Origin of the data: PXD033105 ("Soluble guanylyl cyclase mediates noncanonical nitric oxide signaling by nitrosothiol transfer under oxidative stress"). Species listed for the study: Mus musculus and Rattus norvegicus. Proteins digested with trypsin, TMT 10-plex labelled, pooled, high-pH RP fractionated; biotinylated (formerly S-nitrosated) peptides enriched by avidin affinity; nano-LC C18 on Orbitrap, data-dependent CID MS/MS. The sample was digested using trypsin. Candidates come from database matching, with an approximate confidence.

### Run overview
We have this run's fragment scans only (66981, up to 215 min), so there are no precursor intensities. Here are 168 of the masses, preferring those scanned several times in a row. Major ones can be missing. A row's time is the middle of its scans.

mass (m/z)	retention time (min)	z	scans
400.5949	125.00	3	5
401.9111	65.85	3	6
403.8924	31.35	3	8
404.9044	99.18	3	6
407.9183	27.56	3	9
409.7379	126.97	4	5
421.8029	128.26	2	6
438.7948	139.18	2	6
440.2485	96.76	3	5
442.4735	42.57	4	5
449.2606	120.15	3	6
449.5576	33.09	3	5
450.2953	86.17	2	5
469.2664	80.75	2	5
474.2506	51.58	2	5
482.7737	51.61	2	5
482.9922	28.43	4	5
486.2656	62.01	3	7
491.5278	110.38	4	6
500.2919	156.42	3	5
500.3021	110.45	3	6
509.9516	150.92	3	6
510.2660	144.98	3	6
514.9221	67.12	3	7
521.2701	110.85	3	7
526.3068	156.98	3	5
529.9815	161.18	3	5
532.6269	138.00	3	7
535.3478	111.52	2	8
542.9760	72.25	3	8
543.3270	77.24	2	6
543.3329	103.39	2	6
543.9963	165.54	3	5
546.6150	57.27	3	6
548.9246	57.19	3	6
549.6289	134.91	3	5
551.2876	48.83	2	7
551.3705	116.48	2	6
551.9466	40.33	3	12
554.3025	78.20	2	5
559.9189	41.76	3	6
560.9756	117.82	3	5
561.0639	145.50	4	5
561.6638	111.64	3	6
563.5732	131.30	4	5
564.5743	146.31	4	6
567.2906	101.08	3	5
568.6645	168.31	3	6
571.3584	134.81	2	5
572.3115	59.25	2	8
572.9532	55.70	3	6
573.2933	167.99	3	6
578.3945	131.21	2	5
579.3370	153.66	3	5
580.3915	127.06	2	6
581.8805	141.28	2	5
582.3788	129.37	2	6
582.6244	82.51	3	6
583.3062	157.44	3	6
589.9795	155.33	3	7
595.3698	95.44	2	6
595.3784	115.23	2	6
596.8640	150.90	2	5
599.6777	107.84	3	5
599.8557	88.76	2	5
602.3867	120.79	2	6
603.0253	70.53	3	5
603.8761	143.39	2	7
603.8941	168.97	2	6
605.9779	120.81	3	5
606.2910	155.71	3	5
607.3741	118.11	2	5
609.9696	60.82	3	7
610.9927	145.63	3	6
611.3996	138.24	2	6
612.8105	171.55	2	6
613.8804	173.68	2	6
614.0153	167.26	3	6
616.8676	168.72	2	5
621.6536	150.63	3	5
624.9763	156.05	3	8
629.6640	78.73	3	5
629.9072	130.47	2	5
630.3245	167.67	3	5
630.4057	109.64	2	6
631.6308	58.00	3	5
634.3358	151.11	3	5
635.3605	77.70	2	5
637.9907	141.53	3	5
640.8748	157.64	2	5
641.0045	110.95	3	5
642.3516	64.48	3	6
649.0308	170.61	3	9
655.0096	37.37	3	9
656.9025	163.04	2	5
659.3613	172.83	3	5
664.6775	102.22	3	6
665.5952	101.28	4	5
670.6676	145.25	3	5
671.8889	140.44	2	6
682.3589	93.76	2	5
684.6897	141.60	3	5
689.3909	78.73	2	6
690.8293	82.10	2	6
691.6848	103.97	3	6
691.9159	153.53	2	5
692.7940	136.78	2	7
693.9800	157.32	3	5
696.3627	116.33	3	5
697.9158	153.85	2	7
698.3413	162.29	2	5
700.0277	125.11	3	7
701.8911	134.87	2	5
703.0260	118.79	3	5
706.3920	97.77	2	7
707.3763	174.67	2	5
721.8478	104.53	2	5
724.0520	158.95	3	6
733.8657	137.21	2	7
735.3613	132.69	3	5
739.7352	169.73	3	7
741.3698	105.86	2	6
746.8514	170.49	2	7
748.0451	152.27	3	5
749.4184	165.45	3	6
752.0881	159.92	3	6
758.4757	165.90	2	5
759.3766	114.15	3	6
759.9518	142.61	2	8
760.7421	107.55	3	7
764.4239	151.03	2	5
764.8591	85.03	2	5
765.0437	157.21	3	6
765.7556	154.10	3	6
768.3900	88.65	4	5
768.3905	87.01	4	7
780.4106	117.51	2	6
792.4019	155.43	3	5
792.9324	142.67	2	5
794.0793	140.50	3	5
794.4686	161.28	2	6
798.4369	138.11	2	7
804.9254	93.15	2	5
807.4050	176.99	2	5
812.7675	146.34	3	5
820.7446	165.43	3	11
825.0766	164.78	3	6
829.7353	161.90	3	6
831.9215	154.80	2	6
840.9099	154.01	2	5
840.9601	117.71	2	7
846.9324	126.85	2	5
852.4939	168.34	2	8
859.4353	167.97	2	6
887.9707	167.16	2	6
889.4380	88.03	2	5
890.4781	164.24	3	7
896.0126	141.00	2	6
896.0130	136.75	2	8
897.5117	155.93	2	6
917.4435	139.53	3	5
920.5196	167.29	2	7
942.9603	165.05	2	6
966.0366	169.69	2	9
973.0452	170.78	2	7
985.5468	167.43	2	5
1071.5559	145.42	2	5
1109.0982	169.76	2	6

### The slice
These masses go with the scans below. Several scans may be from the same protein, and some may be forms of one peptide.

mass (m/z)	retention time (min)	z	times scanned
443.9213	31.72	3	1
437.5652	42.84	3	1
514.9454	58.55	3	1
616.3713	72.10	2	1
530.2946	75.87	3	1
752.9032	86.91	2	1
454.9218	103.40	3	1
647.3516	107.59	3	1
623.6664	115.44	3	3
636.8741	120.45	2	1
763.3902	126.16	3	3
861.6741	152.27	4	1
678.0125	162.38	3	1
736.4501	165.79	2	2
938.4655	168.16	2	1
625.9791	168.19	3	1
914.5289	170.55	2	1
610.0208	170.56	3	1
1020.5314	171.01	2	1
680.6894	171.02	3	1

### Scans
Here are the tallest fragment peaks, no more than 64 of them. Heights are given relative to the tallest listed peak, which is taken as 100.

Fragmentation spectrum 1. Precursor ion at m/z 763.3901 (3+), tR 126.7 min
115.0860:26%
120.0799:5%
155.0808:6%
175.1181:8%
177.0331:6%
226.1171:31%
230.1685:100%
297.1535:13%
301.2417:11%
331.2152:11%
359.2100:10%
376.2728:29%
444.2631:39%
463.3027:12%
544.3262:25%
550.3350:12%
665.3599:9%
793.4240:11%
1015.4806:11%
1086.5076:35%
Peak assignments:
226.1171: int. PQ
230.1685: cleaved tag
297.1535: int. APQ
301.2417: a1
376.2728: y1
444.2631: b2
463.3027: y2
550.3350: y3
665.3599: y4
793.4240: y5
1015.4806: b7
1086.5076: b8
Candidate peptides:
1. [+229.1629]-VDPESEEAPQALQDSSK[+229.1629] 99%
Protein: Pre-B-cell leukemia transcription factor-interacting protein 1 (Pbxip1, A2VD12, Rattus norvegicus)

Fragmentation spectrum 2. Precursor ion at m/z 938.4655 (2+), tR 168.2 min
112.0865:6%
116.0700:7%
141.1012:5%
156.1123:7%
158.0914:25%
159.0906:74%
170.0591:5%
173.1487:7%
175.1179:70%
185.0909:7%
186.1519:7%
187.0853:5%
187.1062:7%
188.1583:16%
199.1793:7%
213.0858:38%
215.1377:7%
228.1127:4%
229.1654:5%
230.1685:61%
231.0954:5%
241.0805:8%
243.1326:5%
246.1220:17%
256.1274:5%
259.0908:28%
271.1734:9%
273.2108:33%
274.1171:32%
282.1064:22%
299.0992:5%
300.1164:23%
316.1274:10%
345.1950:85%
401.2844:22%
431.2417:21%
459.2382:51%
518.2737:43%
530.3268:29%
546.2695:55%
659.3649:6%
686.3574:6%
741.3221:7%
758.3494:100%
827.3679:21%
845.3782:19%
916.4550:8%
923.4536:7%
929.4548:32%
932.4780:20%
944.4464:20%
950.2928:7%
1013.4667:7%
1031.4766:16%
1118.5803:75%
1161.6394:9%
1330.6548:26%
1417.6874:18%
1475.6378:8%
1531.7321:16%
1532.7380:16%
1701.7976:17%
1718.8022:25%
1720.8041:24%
Peak assignments:
112.0865: R-17 immonium
158.0914: y1-17
159.0906: W immonium
175.1179: y1
185.0909: int. SP
187.1062: int. SV
213.0858: int. PD
215.1377: int. EL-28
230.1685: cleaved tag
231.0954: int. EE-28
241.0805: int. EE-18
243.1326: int. EL
246.1220: int. SW-28
259.0908: int. EE
271.1734: y2-17
274.1171: int. SW
282.1064: int. SPD-18
300.1164: int. SPD
316.1274: int. WE
345.1950: b1
401.2844: y3
431.2417: a2
459.2382: b2
518.2737: a3
530.3268: y4
546.2695: b3
659.3649: y5
741.3221: b5-17
758.3494: b5
827.3679: b6-18
845.3782: b6
916.4550: a7
929.4548: p-18^2+
932.4780: y7
944.4464: b7
1013.4667: b8-18
1031.4766: b8
1118.5803: y9
1330.6548: y11
1417.6874: y12
1475.6378: b11
1531.7321: y13
1532.7380: y13 13C
1701.7976: b13
Candidate peptides:
1. [+229.1629]-DNSPDSVSWEELLR 99%
Protein: Pre-B-cell leukemia transcription factor-interacting protein 1 (Pbxip1, A2VD12, Rattus norvegicus)

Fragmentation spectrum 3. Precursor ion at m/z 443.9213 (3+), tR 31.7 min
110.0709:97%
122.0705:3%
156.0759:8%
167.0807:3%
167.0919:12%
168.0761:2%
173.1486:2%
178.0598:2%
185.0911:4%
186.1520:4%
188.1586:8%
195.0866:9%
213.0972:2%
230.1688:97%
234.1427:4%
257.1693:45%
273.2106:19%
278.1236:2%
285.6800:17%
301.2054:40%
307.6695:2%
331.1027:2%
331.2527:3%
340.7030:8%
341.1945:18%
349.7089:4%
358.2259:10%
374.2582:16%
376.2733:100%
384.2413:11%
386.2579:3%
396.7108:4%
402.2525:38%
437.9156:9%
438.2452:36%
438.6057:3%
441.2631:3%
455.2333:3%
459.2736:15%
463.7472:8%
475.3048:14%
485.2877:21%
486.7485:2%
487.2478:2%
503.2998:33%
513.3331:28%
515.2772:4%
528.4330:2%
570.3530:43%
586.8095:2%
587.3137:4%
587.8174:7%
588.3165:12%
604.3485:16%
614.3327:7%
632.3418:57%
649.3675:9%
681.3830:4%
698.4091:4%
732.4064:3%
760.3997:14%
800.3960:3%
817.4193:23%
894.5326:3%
Peak assignments:
110.0709: H immonium
167.0919: int. GH-28
195.0866: int. GH
230.1688: cleaved tag
257.1693: y2^2+
273.2106: a1
285.6800: y3^2+
301.2054: b1
341.1945: y4-17^2+
349.7089: y4^2+
374.2582: a2
376.2733: y1
384.2413: b2-18
402.2525: b2
437.9156: p-18^3+
438.2452: p-17^3+
475.3048: a3
485.2877: b3-18
503.2998: b3
513.3331: y2
515.2772: y7^2+
570.3530: y3
604.3485: a4
614.3327: b4-18
632.3418: b4
681.3830: y4-17
698.4091: y4
732.4064: a5
760.3997: b5
800.3960: b6-17
817.4193: b6
Candidate peptides:
1. [+229.1629]-ATTEQGHK[+229.1629] 99%
Protein: Pre-B-cell leukemia transcription factor-interacting protein 1 (Pbxip1, A2VD12, Rattus norvegicus)

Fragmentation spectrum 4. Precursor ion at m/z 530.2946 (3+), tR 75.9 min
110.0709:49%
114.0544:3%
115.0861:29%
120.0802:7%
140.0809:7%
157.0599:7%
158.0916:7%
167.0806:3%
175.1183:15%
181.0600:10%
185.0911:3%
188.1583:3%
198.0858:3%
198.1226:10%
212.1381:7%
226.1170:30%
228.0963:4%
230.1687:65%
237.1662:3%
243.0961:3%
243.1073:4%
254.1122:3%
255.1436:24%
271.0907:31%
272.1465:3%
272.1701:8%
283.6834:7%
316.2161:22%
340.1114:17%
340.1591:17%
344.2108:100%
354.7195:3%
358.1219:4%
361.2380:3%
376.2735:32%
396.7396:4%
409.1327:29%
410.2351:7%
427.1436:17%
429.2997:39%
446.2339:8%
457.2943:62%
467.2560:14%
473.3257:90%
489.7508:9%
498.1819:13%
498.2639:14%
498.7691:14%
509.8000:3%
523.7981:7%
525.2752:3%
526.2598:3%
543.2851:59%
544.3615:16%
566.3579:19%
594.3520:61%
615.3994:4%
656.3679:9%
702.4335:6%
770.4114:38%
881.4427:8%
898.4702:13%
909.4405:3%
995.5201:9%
Peak assignments:
110.0709: H immonium
158.0916: y1-17
167.0806: int. PS-18
175.1183: y1
185.0911: int. PS
198.1226: int. PQ-28
226.1170: int. PQ
230.1687: cleaved tag
243.1073: int. QN
255.1436: y2-17
272.1465: y5^2+
272.1701: y2
316.2161: a1
340.1591: int. PQN
344.2108: b1
410.2351: b5^2+
429.2997: a2
446.2339: y4
457.2943: b2
467.2560: b6^2+
489.7508: y9-17^2+
498.2639: y9^2+
498.7691: y9^2+ 13C
523.7981: b7^2+
525.2752: y5-18
526.2598: y5-17
543.2851: y5
566.3579: a3
594.3520: b3
656.3679: y6
770.4114: y7
881.4427: y8-17
898.4702: y8
995.5201: y9
Candidate peptides:
1. [+229.1629]-NIHPQNLPSSPR 99%
Protein: Pre-B-cell leukemia transcription factor-interacting protein 1 (Pbxip1, A2VD12, Rattus norvegicus)

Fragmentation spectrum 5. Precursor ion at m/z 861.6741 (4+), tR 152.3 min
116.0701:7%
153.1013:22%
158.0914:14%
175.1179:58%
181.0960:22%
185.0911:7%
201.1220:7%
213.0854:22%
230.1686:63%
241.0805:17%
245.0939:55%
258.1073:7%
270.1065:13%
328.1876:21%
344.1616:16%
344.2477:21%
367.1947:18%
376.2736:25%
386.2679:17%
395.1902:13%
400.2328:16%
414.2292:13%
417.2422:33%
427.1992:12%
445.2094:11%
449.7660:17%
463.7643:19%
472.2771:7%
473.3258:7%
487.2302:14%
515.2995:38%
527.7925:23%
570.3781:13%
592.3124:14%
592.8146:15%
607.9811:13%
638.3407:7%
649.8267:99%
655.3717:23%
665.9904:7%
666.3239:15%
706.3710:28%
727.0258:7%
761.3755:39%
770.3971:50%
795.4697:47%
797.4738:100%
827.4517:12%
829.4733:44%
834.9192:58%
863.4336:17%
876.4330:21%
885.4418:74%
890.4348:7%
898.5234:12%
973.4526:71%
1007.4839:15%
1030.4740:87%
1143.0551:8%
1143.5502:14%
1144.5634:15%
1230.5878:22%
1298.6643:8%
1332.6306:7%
Peak assignments:
158.0914: y1-17
175.1179: y1
185.0911: int. PD-28
201.1220: int. VT
213.0854: int. PD
230.1686: cleaved tag
245.0939: int. PM[+15.9949]
258.1073: int. QE
270.1065: int. PGD
328.1876: b4^2+
344.1616: int. PM[+15.9949]V
386.2679: b1
414.2292: b6^2+
417.2422: y3
445.2094: int. TPM[+15.9949]V
463.7643: b7^2+
487.2302: y8^2+
527.7925: b8^2+
592.3124: b9^2+
592.8146: b9^2+ 13C
638.3407: b4-17
649.8267: b10^2+
655.3717: b4
666.3239: y12^2+
706.3710: b11^2+
761.3755: y6
770.3971: b12^2+
827.4517: b6
834.9192: b13^2+
876.4330: b14-18^2+
885.4418: b14^2+
973.4526: y8
1007.4839: b16^2+
1030.4740: y9
1143.5502: y10
1144.5634: y10 13C
1230.5878: y11
Candidate peptides:
1. [+229.1629]-RPGDTAVQEDLQETPM[+15.9949]VTSLGPDTQDLER 99%
Protein: Pre-B-cell leukemia transcription factor-interacting protein 1 (Pbxip1, A2VD12, Rattus norvegicus)

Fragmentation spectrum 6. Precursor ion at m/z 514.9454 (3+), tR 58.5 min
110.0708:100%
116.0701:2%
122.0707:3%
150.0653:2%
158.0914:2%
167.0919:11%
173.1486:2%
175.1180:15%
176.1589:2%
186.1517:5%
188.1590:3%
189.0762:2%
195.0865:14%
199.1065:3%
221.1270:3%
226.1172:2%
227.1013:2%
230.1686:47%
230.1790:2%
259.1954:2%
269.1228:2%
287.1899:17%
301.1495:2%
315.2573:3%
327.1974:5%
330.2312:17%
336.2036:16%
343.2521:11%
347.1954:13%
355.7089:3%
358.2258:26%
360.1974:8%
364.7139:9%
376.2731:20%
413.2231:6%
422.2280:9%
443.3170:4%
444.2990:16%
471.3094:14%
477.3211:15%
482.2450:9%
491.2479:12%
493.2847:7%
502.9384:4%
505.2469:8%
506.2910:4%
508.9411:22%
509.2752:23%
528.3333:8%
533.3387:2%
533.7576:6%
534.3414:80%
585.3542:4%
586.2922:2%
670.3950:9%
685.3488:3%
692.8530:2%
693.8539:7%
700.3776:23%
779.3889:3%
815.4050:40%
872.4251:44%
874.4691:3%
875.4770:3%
Peak assignments:
110.0708: H immonium
167.0919: int. GH-28
195.0865: int. GH
230.1686: cleaved tag
259.1954: a1
287.1899: b1
327.1974: y4-18^2+
330.2312: a2
336.2036: y4^2+
355.7089: y5-18^2+
358.2258: b2
364.7139: y5^2+
376.2731: y1
413.2231: y6-18^2+
422.2280: y6^2+
443.3170: a3
471.3094: b3
477.3211: y2
505.2469: b9^2+
508.9411: p-18^3+
509.2752: p-18^3+ 13C
528.3333: b4
533.7576: b10^2+
534.3414: y3
585.3542: b5
700.3776: b6
815.4050: b7
872.4251: b8
Candidate peptides:
1. [+229.1629]-GALGGDDGHGTK[+229.1629] 99%
Protein: Pre-B-cell leukemia transcription factor-interacting protein 1 (Pbxip1, A2VD12, Rattus norvegicus)

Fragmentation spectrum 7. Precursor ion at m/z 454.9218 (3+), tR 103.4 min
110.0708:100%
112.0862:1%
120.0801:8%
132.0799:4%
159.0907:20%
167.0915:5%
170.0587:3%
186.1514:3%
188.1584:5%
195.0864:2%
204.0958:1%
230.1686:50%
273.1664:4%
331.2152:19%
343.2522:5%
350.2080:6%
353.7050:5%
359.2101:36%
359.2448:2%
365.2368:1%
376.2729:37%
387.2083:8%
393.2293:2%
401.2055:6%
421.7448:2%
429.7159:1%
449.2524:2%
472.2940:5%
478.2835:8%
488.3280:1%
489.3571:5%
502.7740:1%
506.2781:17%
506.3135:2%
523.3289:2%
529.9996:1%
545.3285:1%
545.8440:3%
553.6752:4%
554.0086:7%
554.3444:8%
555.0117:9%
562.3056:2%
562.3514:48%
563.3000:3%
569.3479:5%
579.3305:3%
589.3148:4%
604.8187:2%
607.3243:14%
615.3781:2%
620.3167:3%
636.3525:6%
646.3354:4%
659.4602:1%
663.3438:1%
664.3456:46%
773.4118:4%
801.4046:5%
Peak assignments:
110.0708: H immonium
120.0801: F immonium
159.0907: W immonium
167.0915: int. GH-28
195.0864: int. GH
230.1686: cleaved tag
273.1664: y2-17^2+
331.2152: a1
350.2080: y3^2+
359.2101: b1
359.2448: y1-17
376.2729: y1
401.2055: b5^2+
478.2835: a2
502.7740: y6^2+
506.2781: b2
545.3285: y2-17
562.3514: y2
579.3305: a3
589.3148: b3-18
607.3243: b3
636.3525: a4
646.3354: b4-18
664.3456: b4
773.4118: a5
801.4046: b5
Candidate peptides:
1. [+229.1629]-EFTGHWK[+229.1629] 99%
Protein: Pre-B-cell leukemia transcription factor-interacting protein 1 (Pbxip1, A2VD12, Rattus norvegicus)

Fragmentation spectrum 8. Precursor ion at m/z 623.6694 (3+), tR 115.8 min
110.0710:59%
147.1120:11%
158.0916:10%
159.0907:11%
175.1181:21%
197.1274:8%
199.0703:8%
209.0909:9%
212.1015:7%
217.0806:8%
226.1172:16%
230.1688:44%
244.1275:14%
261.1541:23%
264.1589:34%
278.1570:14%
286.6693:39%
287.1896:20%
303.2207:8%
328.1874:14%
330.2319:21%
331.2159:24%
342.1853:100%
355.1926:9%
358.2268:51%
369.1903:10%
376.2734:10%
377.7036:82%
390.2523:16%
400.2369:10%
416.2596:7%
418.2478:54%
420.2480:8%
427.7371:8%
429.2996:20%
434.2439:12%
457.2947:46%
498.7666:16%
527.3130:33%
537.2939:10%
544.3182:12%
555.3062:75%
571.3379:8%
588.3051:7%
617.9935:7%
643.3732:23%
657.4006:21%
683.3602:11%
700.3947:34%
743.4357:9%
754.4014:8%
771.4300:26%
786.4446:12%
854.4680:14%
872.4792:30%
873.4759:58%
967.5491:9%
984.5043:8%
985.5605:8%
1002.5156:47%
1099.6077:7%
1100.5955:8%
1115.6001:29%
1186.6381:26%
Peak assignments:
110.0710: H immonium
158.0916: y1-17
175.1181: y1
199.0703: int. ES-18
217.0806: int. ES
230.1688: cleaved tag
278.1570: b3^2+
303.2207: a1
331.2159: b1
342.1853: b4^2+
369.1903: b5-17^2+
377.7036: b5^2+
390.2523: a2
400.2369: b2-18
416.2596: y3
418.2478: b2
434.2439: b6^2+
498.7666: b7^2+
527.3130: a3
537.2939: b3-18
544.3182: y4
555.3062: b3
617.9935: p-17^3+
657.4006: y5
683.3602: b4
754.4014: b5
786.4446: y6
873.4759: y7
984.5043: y8-18
1002.5156: y8
1115.6001: y9
1186.6381: y10
Candidate peptides:
1. [+229.1629]-TSHQALESELQQLR 99%
Protein: Pre-B-cell leukemia transcription factor-interacting protein 1 (Pbxip1, A2VD12, Rattus norvegicus)

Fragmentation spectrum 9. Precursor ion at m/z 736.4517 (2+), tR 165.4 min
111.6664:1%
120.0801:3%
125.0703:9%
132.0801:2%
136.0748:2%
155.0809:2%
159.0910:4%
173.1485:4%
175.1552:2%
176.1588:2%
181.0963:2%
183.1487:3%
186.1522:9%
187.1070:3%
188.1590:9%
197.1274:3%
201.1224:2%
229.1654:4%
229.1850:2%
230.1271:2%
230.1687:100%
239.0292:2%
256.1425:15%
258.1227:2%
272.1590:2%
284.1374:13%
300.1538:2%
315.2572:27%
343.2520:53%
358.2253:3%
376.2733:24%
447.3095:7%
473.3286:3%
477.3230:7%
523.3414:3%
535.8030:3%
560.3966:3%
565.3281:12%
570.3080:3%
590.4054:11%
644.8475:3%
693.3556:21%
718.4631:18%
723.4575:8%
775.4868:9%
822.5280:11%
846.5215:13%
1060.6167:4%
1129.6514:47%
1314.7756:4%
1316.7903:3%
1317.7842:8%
Peak assignments:
159.0910: W immonium
230.1271: int. WA-28
230.1687: cleaved tag
256.1425: int. PW-28
258.1227: int. WA
284.1374: int. PW
315.2572: a1
343.2520: b1
376.2733: y1
477.3230: y2
565.3281: y8^2+
590.4054: y3
718.4631: y4
775.4868: y5
846.5215: y6
1129.6514: y8
Candidate peptides:
1. [+229.1629]-LPWAGQLTK[+229.1629] 99%
Protein: Pre-B-cell leukemia transcription factor-interacting protein 1 (Pbxip1, A2VD12, Rattus norvegicus)

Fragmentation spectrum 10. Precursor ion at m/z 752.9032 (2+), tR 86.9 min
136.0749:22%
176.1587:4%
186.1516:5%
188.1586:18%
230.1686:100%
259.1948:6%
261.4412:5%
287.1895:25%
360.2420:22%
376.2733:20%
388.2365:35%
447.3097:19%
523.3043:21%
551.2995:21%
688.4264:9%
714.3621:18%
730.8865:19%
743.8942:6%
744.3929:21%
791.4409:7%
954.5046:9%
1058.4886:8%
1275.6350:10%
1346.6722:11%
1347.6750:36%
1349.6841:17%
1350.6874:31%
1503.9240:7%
Peak assignments:
136.0749: Y immonium
230.1686: cleaved tag
259.1948: a1
287.1895: b1
360.2420: a2
376.2733: y1
388.2365: b2
447.3097: y2
523.3043: a3
551.2995: b3
714.3621: b4
743.8942: p-18^2+
744.3929: p-17^2+
791.4409: y5
954.5046: y6
1058.4886: b7
Candidate peptides:
1. [+229.1629]-GTYYTNEAK[+229.1629] 99%
Protein: Glycophorin-C (Gypc, Q6XFR6, Rattus norvegicus)

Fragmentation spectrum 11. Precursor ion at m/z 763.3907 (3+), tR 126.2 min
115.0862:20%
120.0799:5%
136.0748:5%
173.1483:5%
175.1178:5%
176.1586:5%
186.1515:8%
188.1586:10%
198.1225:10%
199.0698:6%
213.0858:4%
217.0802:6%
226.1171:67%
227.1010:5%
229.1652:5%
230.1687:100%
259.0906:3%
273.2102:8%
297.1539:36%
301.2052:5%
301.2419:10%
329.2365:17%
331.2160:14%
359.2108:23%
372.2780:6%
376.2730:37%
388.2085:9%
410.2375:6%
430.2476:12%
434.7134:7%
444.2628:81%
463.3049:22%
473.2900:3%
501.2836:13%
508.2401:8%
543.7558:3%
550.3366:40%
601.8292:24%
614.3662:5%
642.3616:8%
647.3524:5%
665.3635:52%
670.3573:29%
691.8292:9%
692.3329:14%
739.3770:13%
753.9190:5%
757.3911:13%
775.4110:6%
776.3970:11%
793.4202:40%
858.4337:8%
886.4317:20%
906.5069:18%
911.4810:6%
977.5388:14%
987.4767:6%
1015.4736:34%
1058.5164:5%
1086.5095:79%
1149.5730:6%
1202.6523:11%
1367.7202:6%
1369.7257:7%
Same precursor as scan 1. Shared peaks include that scan's b2, b7, b8, y1, y2, y3, y4 and y5.
Peak assignments:
198.1225: int. PQ-28
199.0698: int. ES-18
213.0858: int. DP
217.0802: int. ES
226.1171: int. PQ
227.1010: int. PE
230.1687: cleaved tag
259.0906: int. EE
297.1539: int. APQ
301.2419: a1
329.2365: b1
376.2730: y1
388.2085: y5-18^2+
410.2375: int. PQAL
444.2628: b2
463.3049: y2
550.3366: y3
601.8292: y9^2+
642.3616: a4
647.3524: y4-18
665.3635: y4
670.3573: b4
739.3770: b5-18
757.3911: b5
775.4110: y5-18
776.3970: y5-17
793.4202: y5
858.4337: a6
886.4317: b6
906.5069: y6
977.5388: y7
987.4767: a7
1015.4736: b7
1058.5164: a8
1086.5095: b8
1202.6523: y9
Candidate peptides:
1. [+229.1629]-VDPESEEAPQALQDSSK[+229.1629] 99%
Protein: Pre-B-cell leukemia transcription factor-interacting protein 1 (Pbxip1, A2VD12, Rattus norvegicus)

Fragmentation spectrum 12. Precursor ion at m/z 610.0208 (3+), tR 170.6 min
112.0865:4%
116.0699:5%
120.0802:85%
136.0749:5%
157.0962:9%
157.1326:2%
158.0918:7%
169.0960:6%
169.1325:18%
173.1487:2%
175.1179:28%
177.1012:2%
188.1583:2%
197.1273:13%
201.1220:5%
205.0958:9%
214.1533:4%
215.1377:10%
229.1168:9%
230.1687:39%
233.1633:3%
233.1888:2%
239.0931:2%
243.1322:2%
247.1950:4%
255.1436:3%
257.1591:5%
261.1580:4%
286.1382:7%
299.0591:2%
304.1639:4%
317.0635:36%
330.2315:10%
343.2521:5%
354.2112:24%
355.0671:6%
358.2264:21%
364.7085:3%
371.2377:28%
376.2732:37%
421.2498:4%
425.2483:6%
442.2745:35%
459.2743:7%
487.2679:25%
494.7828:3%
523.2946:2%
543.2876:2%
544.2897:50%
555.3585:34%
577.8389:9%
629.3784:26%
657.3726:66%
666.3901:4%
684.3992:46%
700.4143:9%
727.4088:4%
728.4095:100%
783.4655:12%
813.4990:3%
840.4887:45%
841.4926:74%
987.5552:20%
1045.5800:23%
Peak assignments:
112.0865: R-17 immonium
120.0802: F immonium
157.0962: int. GV
158.0918: y1-17
169.0960: int. AP
169.1325: int. PV-28
175.1179: y1
177.1012: int. FG-28
197.1273: int. PV
201.1220: int. VE-28
205.0958: int. FG
215.1377: int. EL-28
229.1168: int. VE
230.1687: cleaved tag
233.1633: int. LF-28
243.1322: int. EL
257.1591: y2-17
261.1580: int. LF
286.1382: int. GVE
304.1639: int. FGV
330.2315: a1
354.2112: y3-17
358.2264: b1
371.2377: y3
425.2483: y4-17
442.2745: y4
459.2743: a2
487.2679: b2
544.2897: b3
555.3585: y5
629.3784: a4
657.3726: b4
666.3901: y6-18
684.3992: y6
700.4143: a5
728.4095: b5
783.4655: y7
813.4990: a6
840.4887: y8
841.4926: b6
987.5552: y9
1045.5800: b8
Candidate peptides:
1. [+229.1629]-QEGLALFGVELAPVR 99%
Protein: Pre-B-cell leukemia transcription factor-interacting protein 1 (Pbxip1, A2VD12, Rattus norvegicus)

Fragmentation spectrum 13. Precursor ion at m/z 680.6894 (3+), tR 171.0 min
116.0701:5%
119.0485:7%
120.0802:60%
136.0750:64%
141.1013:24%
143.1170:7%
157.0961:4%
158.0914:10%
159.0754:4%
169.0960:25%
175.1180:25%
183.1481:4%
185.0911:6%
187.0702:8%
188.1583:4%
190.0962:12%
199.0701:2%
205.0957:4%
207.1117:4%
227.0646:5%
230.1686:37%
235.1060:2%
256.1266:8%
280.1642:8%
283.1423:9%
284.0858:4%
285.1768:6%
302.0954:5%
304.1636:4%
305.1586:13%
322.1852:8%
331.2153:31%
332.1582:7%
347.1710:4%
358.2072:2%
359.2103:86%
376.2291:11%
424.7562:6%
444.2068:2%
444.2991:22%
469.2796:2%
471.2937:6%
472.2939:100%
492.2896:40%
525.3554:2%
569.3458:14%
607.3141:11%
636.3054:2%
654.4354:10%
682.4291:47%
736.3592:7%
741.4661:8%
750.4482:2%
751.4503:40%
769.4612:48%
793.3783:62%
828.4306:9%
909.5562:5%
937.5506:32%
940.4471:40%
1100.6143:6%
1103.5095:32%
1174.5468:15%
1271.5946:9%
Peak assignments:
120.0802: F immonium
136.0750: Y immonium
141.1013: int. PA-28
157.0961: int. SP-28
158.0914: y1-17
159.0754: int. GE-28
169.0960: int. PA
175.1180: y1
185.0911: int. SP
187.0702: int. GE
205.0957: int. FG
207.1117: int. AY-28
230.1686: cleaved tag
235.1060: int. AY
256.1266: int. SPA
284.0858: int. GED-18
302.0954: int. GED
304.1636: y5^2+
305.1586: y2-17
322.1852: y2
331.2153: a1
332.1582: int. PAY
359.2103: b1
444.2991: a2
472.2939: b2
492.2896: y4
569.3458: b3
607.3141: y5
636.3054: y11^2+
654.4354: a4
682.4291: b4
736.3592: y6
741.4661: a5
751.4503: b5-18
769.4612: b5
793.3783: y7
909.5562: a7
937.5506: b7
940.4471: y8
1100.6143: b8
1103.5095: y9
1174.5468: y10
1271.5946: y11
Candidate peptides:
1. [+229.1629]-ELPLSPAYFGEDGIFR 99%
Protein: Pre-B-cell leukemia transcription factor-interacting protein 1 (Pbxip1, A2VD12, Rattus norvegicus)

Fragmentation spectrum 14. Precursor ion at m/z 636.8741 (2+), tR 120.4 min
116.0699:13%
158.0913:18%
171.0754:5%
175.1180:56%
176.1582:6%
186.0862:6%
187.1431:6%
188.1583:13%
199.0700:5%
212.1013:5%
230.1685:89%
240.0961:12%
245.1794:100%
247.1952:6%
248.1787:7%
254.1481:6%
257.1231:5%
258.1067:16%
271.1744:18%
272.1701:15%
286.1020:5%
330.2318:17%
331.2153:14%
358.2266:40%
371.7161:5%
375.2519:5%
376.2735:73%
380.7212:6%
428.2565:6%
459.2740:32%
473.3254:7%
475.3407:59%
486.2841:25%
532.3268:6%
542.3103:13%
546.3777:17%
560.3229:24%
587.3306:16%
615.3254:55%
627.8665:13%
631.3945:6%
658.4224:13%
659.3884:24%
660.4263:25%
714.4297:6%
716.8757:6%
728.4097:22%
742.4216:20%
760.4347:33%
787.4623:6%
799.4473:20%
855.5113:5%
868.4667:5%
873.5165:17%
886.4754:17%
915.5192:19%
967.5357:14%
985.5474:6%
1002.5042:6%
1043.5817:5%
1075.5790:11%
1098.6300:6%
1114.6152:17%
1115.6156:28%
Peak assignments:
158.0913: y1-17
175.1180: y1
230.1685: cleaved tag
271.1744: y2-17
330.2318: a1
358.2266: b1
486.2841: b2
587.3306: a3
615.3254: b3
627.8665: p-18^2+
658.4224: y6
728.4097: b4
787.4623: y7
799.4473: b5
868.4667: b6-18
886.4754: b6
915.5192: y8
967.5357: b7-18
985.5474: b7
1098.6300: b8
Candidate peptides:
1. [+229.1629]-QQELASVLR 99%
Protein: Pre-B-cell leukemia transcription factor-interacting protein 1 (Pbxip1, A2VD12, Rattus norvegicus)

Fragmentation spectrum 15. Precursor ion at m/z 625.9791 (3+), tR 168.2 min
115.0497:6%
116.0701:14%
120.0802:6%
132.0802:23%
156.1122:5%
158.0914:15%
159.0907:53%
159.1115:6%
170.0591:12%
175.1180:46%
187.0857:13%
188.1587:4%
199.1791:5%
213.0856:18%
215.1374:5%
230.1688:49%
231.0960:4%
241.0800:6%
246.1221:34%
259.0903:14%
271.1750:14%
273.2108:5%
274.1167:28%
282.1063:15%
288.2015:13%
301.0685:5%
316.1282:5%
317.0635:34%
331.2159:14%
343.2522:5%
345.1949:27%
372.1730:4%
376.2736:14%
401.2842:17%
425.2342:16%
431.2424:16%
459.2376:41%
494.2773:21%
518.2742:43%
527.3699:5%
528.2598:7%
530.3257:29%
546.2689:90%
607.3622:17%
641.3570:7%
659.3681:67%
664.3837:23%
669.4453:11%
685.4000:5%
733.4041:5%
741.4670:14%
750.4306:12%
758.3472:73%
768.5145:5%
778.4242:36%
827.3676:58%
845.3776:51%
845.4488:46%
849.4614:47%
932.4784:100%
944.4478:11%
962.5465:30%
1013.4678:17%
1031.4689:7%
The same neutral mass as scan 2, in a different charge state and at about the same time. Recurring here: that scan's b6, b7, b8, y1, y3, y4, y5 and y7.
Peak assignments:
158.0914: y1-17
159.0907: W immonium
175.1180: y1
213.0856: int. PD
230.1688: cleaved tag
231.0960: int. EE-28
241.0800: int. EE-18
246.1221: int. SW-28
259.0903: int. EE
271.1750: y2-17
274.1167: int. SW
288.2015: y2
316.1282: int. WE
345.1949: b1
372.1730: int. EEL
401.2842: y3
431.2424: a2
459.2376: b2
518.2742: a3
528.2598: b3-18
530.3257: y4
546.2689: b3
641.3570: y5-18
659.3681: y5
758.3472: b5
827.3676: b6-18
845.3776: b6
845.4488: y6
932.4784: y7
944.4478: b7
1013.4678: b8-18
1031.4689: b8
Candidate peptides:
1. [+229.1629]-DNSPDSVSWEELLR 99%
Protein: Pre-B-cell leukemia transcription factor-interacting protein 1 (Pbxip1, A2VD12, Rattus norvegicus)

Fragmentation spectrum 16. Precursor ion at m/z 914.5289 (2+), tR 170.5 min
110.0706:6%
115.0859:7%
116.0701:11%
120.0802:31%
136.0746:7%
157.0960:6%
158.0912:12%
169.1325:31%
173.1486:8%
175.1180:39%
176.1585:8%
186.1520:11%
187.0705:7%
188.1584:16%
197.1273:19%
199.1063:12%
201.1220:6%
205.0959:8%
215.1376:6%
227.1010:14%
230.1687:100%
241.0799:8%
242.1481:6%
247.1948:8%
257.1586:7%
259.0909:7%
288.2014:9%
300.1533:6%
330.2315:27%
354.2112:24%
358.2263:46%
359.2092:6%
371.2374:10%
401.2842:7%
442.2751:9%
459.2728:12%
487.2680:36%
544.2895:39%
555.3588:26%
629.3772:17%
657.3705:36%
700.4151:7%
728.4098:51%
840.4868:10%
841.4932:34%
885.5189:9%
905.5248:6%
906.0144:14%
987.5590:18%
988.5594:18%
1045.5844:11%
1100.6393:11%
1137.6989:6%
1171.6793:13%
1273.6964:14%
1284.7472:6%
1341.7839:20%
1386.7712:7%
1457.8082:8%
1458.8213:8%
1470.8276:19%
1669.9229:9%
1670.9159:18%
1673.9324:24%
The same neutral mass as scan 12, in a different charge state and at about the same time. Shared peaks include that scan's b6, b8, y1, y3, y4, y5, y8 and y9.
Peak assignments:
120.0802: F immonium
157.0960: int. GV
158.0912: y1-17
169.1325: int. PV-28
175.1180: y1
187.0705: int. EG
197.1273: int. PV
205.0959: int. FG
230.1687: cleaved tag
242.1481: int. GLA
257.1586: y2-17
300.1533: int. EGL
330.2315: a1
354.2112: y3-17
358.2263: b1
371.2374: y3
442.2751: y4
459.2728: a2
487.2680: b2
544.2895: b3
555.3588: y5
629.3772: a4
657.3705: b4
700.4151: a5
728.4098: b5
840.4868: y8
841.4932: b6
905.5248: p-18^2+
906.0144: p-17^2+
987.5590: y9
988.5594: b7
1045.5844: b8
1100.6393: y10
1171.6793: y11
1273.6964: b10
1284.7472: y12
1341.7839: y13
1386.7712: b11
1457.8082: b12
1458.8213: b12 13C
1470.8276: y14
Candidate peptides:
1. [+229.1629]-QEGLALFGVELAPVR 99%
Protein: Pre-B-cell leukemia transcription factor-interacting protein 1 (Pbxip1, A2VD12, Rattus norvegicus)

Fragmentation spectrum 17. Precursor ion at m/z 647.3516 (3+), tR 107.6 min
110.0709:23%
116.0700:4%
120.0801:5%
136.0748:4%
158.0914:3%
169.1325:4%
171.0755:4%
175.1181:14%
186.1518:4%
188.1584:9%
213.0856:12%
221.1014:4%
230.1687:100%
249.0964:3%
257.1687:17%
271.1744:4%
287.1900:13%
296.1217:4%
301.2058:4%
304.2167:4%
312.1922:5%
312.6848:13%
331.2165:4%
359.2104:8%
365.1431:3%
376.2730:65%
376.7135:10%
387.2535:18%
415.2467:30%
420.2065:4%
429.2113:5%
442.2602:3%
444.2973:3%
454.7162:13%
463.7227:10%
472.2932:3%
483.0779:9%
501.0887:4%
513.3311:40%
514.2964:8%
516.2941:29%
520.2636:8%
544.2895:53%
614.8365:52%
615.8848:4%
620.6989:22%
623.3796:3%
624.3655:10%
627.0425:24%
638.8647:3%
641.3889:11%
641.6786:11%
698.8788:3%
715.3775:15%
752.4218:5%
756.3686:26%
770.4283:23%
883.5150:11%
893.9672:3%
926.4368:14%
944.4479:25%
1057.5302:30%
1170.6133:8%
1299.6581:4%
Peak assignments:
110.0709: H immonium
213.0856: int. PD
230.1687: cleaved tag
257.1687: y2^2+
287.1900: b1
312.6848: y3-17^2+
376.2730: y1
376.7135: y4-18^2+
387.2535: a2
415.2467: b2
442.2602: y5^2+
513.3311: y2
516.2941: a3
544.2895: b3
623.3796: y3-18
624.3655: y3-17
641.3889: y3
641.6786: p-17^3+
698.8788: y10^2+
752.4218: y4-18
756.3686: b5
770.4283: y4
883.5150: y5
926.4368: b7-18
944.4479: b7
1057.5302: b8
1170.6133: b9
1299.6581: b10
Candidate peptides:
1. [+229.1629]-GQEPDTSLLEQHK[+229.1629] 99%
Protein: Pre-B-cell leukemia transcription factor-interacting protein 1 (Pbxip1, A2VD12, Rattus norvegicus)

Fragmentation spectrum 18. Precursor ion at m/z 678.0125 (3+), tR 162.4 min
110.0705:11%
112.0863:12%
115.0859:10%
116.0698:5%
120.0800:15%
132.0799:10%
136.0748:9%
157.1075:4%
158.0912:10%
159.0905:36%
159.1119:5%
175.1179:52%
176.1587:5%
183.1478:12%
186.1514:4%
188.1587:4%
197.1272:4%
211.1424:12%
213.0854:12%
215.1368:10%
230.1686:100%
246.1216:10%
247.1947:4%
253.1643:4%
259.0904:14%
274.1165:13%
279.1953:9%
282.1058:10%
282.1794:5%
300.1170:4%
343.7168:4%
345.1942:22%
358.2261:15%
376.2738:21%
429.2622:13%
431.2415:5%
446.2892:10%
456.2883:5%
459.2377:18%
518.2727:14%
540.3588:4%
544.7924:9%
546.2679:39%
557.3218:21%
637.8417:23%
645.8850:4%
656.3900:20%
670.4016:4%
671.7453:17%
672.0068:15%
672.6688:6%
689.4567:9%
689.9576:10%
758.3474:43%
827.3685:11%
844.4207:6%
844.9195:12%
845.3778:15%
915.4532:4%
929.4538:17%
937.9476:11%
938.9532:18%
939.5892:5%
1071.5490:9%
Relative to scan 2, this peptide measures about 156.10 Da heavier. Shared peaks include scan 2's b1, b2, b3, b5, b6 and y1.
Peak assignments:
112.0863: R-17 immonium
157.1075: y1-18
158.0912: y1-17
159.0905: W immonium
175.1179: y1
213.0854: int. PD
230.1686: cleaved tag
246.1216: int. SW-28
259.0904: int. EE
274.1165: int. SW
279.1953: y4^2+
282.1058: int. SPD-18
300.1170: int. SPD
343.7168: y5^2+
345.1942: b1
431.2415: a2
459.2377: b2
518.2727: a3
540.3588: y4-17
544.7924: y8^2+
546.2679: b3
637.8417: y10^2+
672.0068: p-18^3+
758.3474: b5
827.3685: b6-18
844.4207: y14^2+
845.3778: b6
929.4538: b14^2+
1071.5490: y8-17
Candidate peptides:
1. [+229.1629]-DNSPDSVSWEELLRR 99%
Protein: Pre-B-cell leukemia transcription factor-interacting protein 1 (Pbxip1, A2VD12, Rattus norvegicus)

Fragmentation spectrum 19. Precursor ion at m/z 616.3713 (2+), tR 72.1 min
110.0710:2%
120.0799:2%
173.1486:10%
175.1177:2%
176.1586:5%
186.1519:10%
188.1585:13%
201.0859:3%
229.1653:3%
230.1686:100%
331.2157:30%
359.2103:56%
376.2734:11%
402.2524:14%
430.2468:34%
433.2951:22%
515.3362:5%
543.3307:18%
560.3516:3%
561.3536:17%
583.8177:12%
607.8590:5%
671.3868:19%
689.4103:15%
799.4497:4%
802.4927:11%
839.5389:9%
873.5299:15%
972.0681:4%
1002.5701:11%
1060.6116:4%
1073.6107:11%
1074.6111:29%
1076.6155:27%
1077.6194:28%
Peak assignments:
230.1686: cleaved tag
331.2157: a1
359.2103: b1
376.2734: y1
402.2524: a2
430.2468: b2
433.2951: y2
515.3362: a3
543.3307: b3
561.3536: y3
607.8590: p-17^2+
671.3868: b4
689.4103: y4
799.4497: b5
802.4927: y5
873.5299: y6
Candidate peptides:
1. [+229.1629]-EALQQGK[+229.1629] 99%
Protein: Pre-B-cell leukemia transcription factor-interacting protein 1 (Pbxip1, A2VD12, Rattus norvegicus)

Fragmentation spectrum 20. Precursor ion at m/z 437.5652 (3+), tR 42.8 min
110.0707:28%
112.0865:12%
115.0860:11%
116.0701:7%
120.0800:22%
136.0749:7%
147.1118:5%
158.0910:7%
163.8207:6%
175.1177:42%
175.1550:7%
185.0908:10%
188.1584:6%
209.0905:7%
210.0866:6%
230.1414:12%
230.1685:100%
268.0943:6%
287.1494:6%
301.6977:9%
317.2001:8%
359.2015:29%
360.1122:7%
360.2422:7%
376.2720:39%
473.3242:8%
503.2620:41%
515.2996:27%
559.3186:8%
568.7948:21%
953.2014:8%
Peak assignments: -
Candidate peptides: none found

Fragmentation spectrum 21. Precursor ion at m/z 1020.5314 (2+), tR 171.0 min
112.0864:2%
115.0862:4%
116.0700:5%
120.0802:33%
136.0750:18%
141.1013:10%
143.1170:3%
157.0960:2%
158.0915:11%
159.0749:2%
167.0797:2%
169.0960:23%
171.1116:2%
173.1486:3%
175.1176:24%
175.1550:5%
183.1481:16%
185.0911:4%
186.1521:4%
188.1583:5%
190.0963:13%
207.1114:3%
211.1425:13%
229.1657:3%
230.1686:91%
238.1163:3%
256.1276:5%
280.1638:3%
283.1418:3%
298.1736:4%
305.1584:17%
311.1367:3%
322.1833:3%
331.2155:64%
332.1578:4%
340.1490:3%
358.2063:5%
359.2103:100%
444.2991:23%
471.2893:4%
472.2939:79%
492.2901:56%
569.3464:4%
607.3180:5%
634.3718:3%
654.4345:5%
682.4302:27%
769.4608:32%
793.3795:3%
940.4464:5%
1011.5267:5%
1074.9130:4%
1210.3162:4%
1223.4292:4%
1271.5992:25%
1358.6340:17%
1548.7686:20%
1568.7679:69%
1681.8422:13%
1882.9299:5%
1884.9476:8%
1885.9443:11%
Same neutral mass as scan 13, in a different charge state and at about the same time. The peaks in common include that scan's b5, y1, y2, y4, y5, y7, y8 and y11.
Peak assignments:
112.0864: R-17 immonium
120.0802: F immonium
136.0750: Y immonium
141.1013: int. PA-28
143.1170: int. GI-28
157.0960: int. SP-28
158.0915: y1-17
167.0797: int. SP-18
169.0960: int. PA
171.1116: int. GI
175.1176: y1
183.1481: int. LP-28
185.0911: int. SP
211.1425: int. LP
230.1686: cleaved tag
238.1163: int. SPA-18
256.1276: int. SPA
280.1638: int. PLS-18
283.1418: int. YF-28
298.1736: int. PLS
305.1584: y2-17
311.1367: int. YF
322.1833: y2
331.2155: a1
332.1578: int. PAY
359.2103: b1
444.2991: a2
472.2939: b2
492.2901: y4
569.3464: b3
607.3180: y5
654.4345: a4
682.4302: b4
769.4608: b5
793.3795: y7
940.4464: y8
1011.5267: p-18^2+
1271.5992: y11
1358.6340: y12
1548.7686: b12
1568.7679: y14
1681.8422: y15
Candidate peptides:
1. [+229.1629]-ELPLSPAYFGEDGIFR 99%
Protein: Pre-B-cell leukemia transcription factor-interacting protein 1 (Pbxip1, A2VD12, Rattus norvegicus)

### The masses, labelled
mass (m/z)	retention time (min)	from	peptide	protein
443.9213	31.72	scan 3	[+229.1629]-ATTEQGHK[+229.1629]	Pbxip1
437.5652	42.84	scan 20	unknown	-
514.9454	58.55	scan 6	[+229.1629]-GALGGDDGHGTK[+229.1629]	Pbxip1
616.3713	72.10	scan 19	[+229.1629]-EALQQGK[+229.1629]	Pbxip1
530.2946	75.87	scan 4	[+229.1629]-NIHPQNLPSSPR	Pbxip1
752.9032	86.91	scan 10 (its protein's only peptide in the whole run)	[+229.1629]-GTYYTNEAK[+229.1629]	Gypc (rests on one peptide)
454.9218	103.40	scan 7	[+229.1629]-EFTGHWK[+229.1629]	Pbxip1
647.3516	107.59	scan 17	[+229.1629]-GQEPDTSLLEQHK[+229.1629]	Pbxip1
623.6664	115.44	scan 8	[+229.1629]-TSHQALESELQQLR	Pbxip1
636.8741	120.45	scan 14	[+229.1629]-QQELASVLR	Pbxip1
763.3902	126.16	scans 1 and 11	[+229.1629]-VDPESEEAPQALQDSSK[+229.1629]	Pbxip1
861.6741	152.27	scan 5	[+229.1629]-RPGDTAVQEDLQETPM[+15.9949]VTSLGPDTQDLER	Pbxip1
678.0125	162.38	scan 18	[+229.1629]-DNSPDSVSWEELLRR	Pbxip1
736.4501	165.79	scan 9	[+229.1629]-LPWAGQLTK[+229.1629]	Pbxip1
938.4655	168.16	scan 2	[+229.1629]-DNSPDSVSWEELLR	Pbxip1
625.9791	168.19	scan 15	[+229.1629]-DNSPDSVSWEELLR	Pbxip1
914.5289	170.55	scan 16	[+229.1629]-QEGLALFGVELAPVR	Pbxip1
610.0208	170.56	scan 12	[+229.1629]-QEGLALFGVELAPVR	Pbxip1
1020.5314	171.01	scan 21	[+229.1629]-ELPLSPAYFGEDGIFR	Pbxip1
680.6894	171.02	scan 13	[+229.1629]-ELPLSPAYFGEDGIFR	Pbxip1

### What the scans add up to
- Scans 1, 2, 3, 4, 5, 6, 7, 8, 9, 11, 12, 13, 14, 15, 16, 17, 18, 19 and 21: 15 peptides of Pre-B-cell leukemia transcription factor-interacting protein 1 (Pbxip1, A2VD12, Rattus norvegicus). These scans cover residues 30-46, 83-135, 311-331, 361-381, 508-514, 557-571, 588-611 and 617-641 of its 722 residues.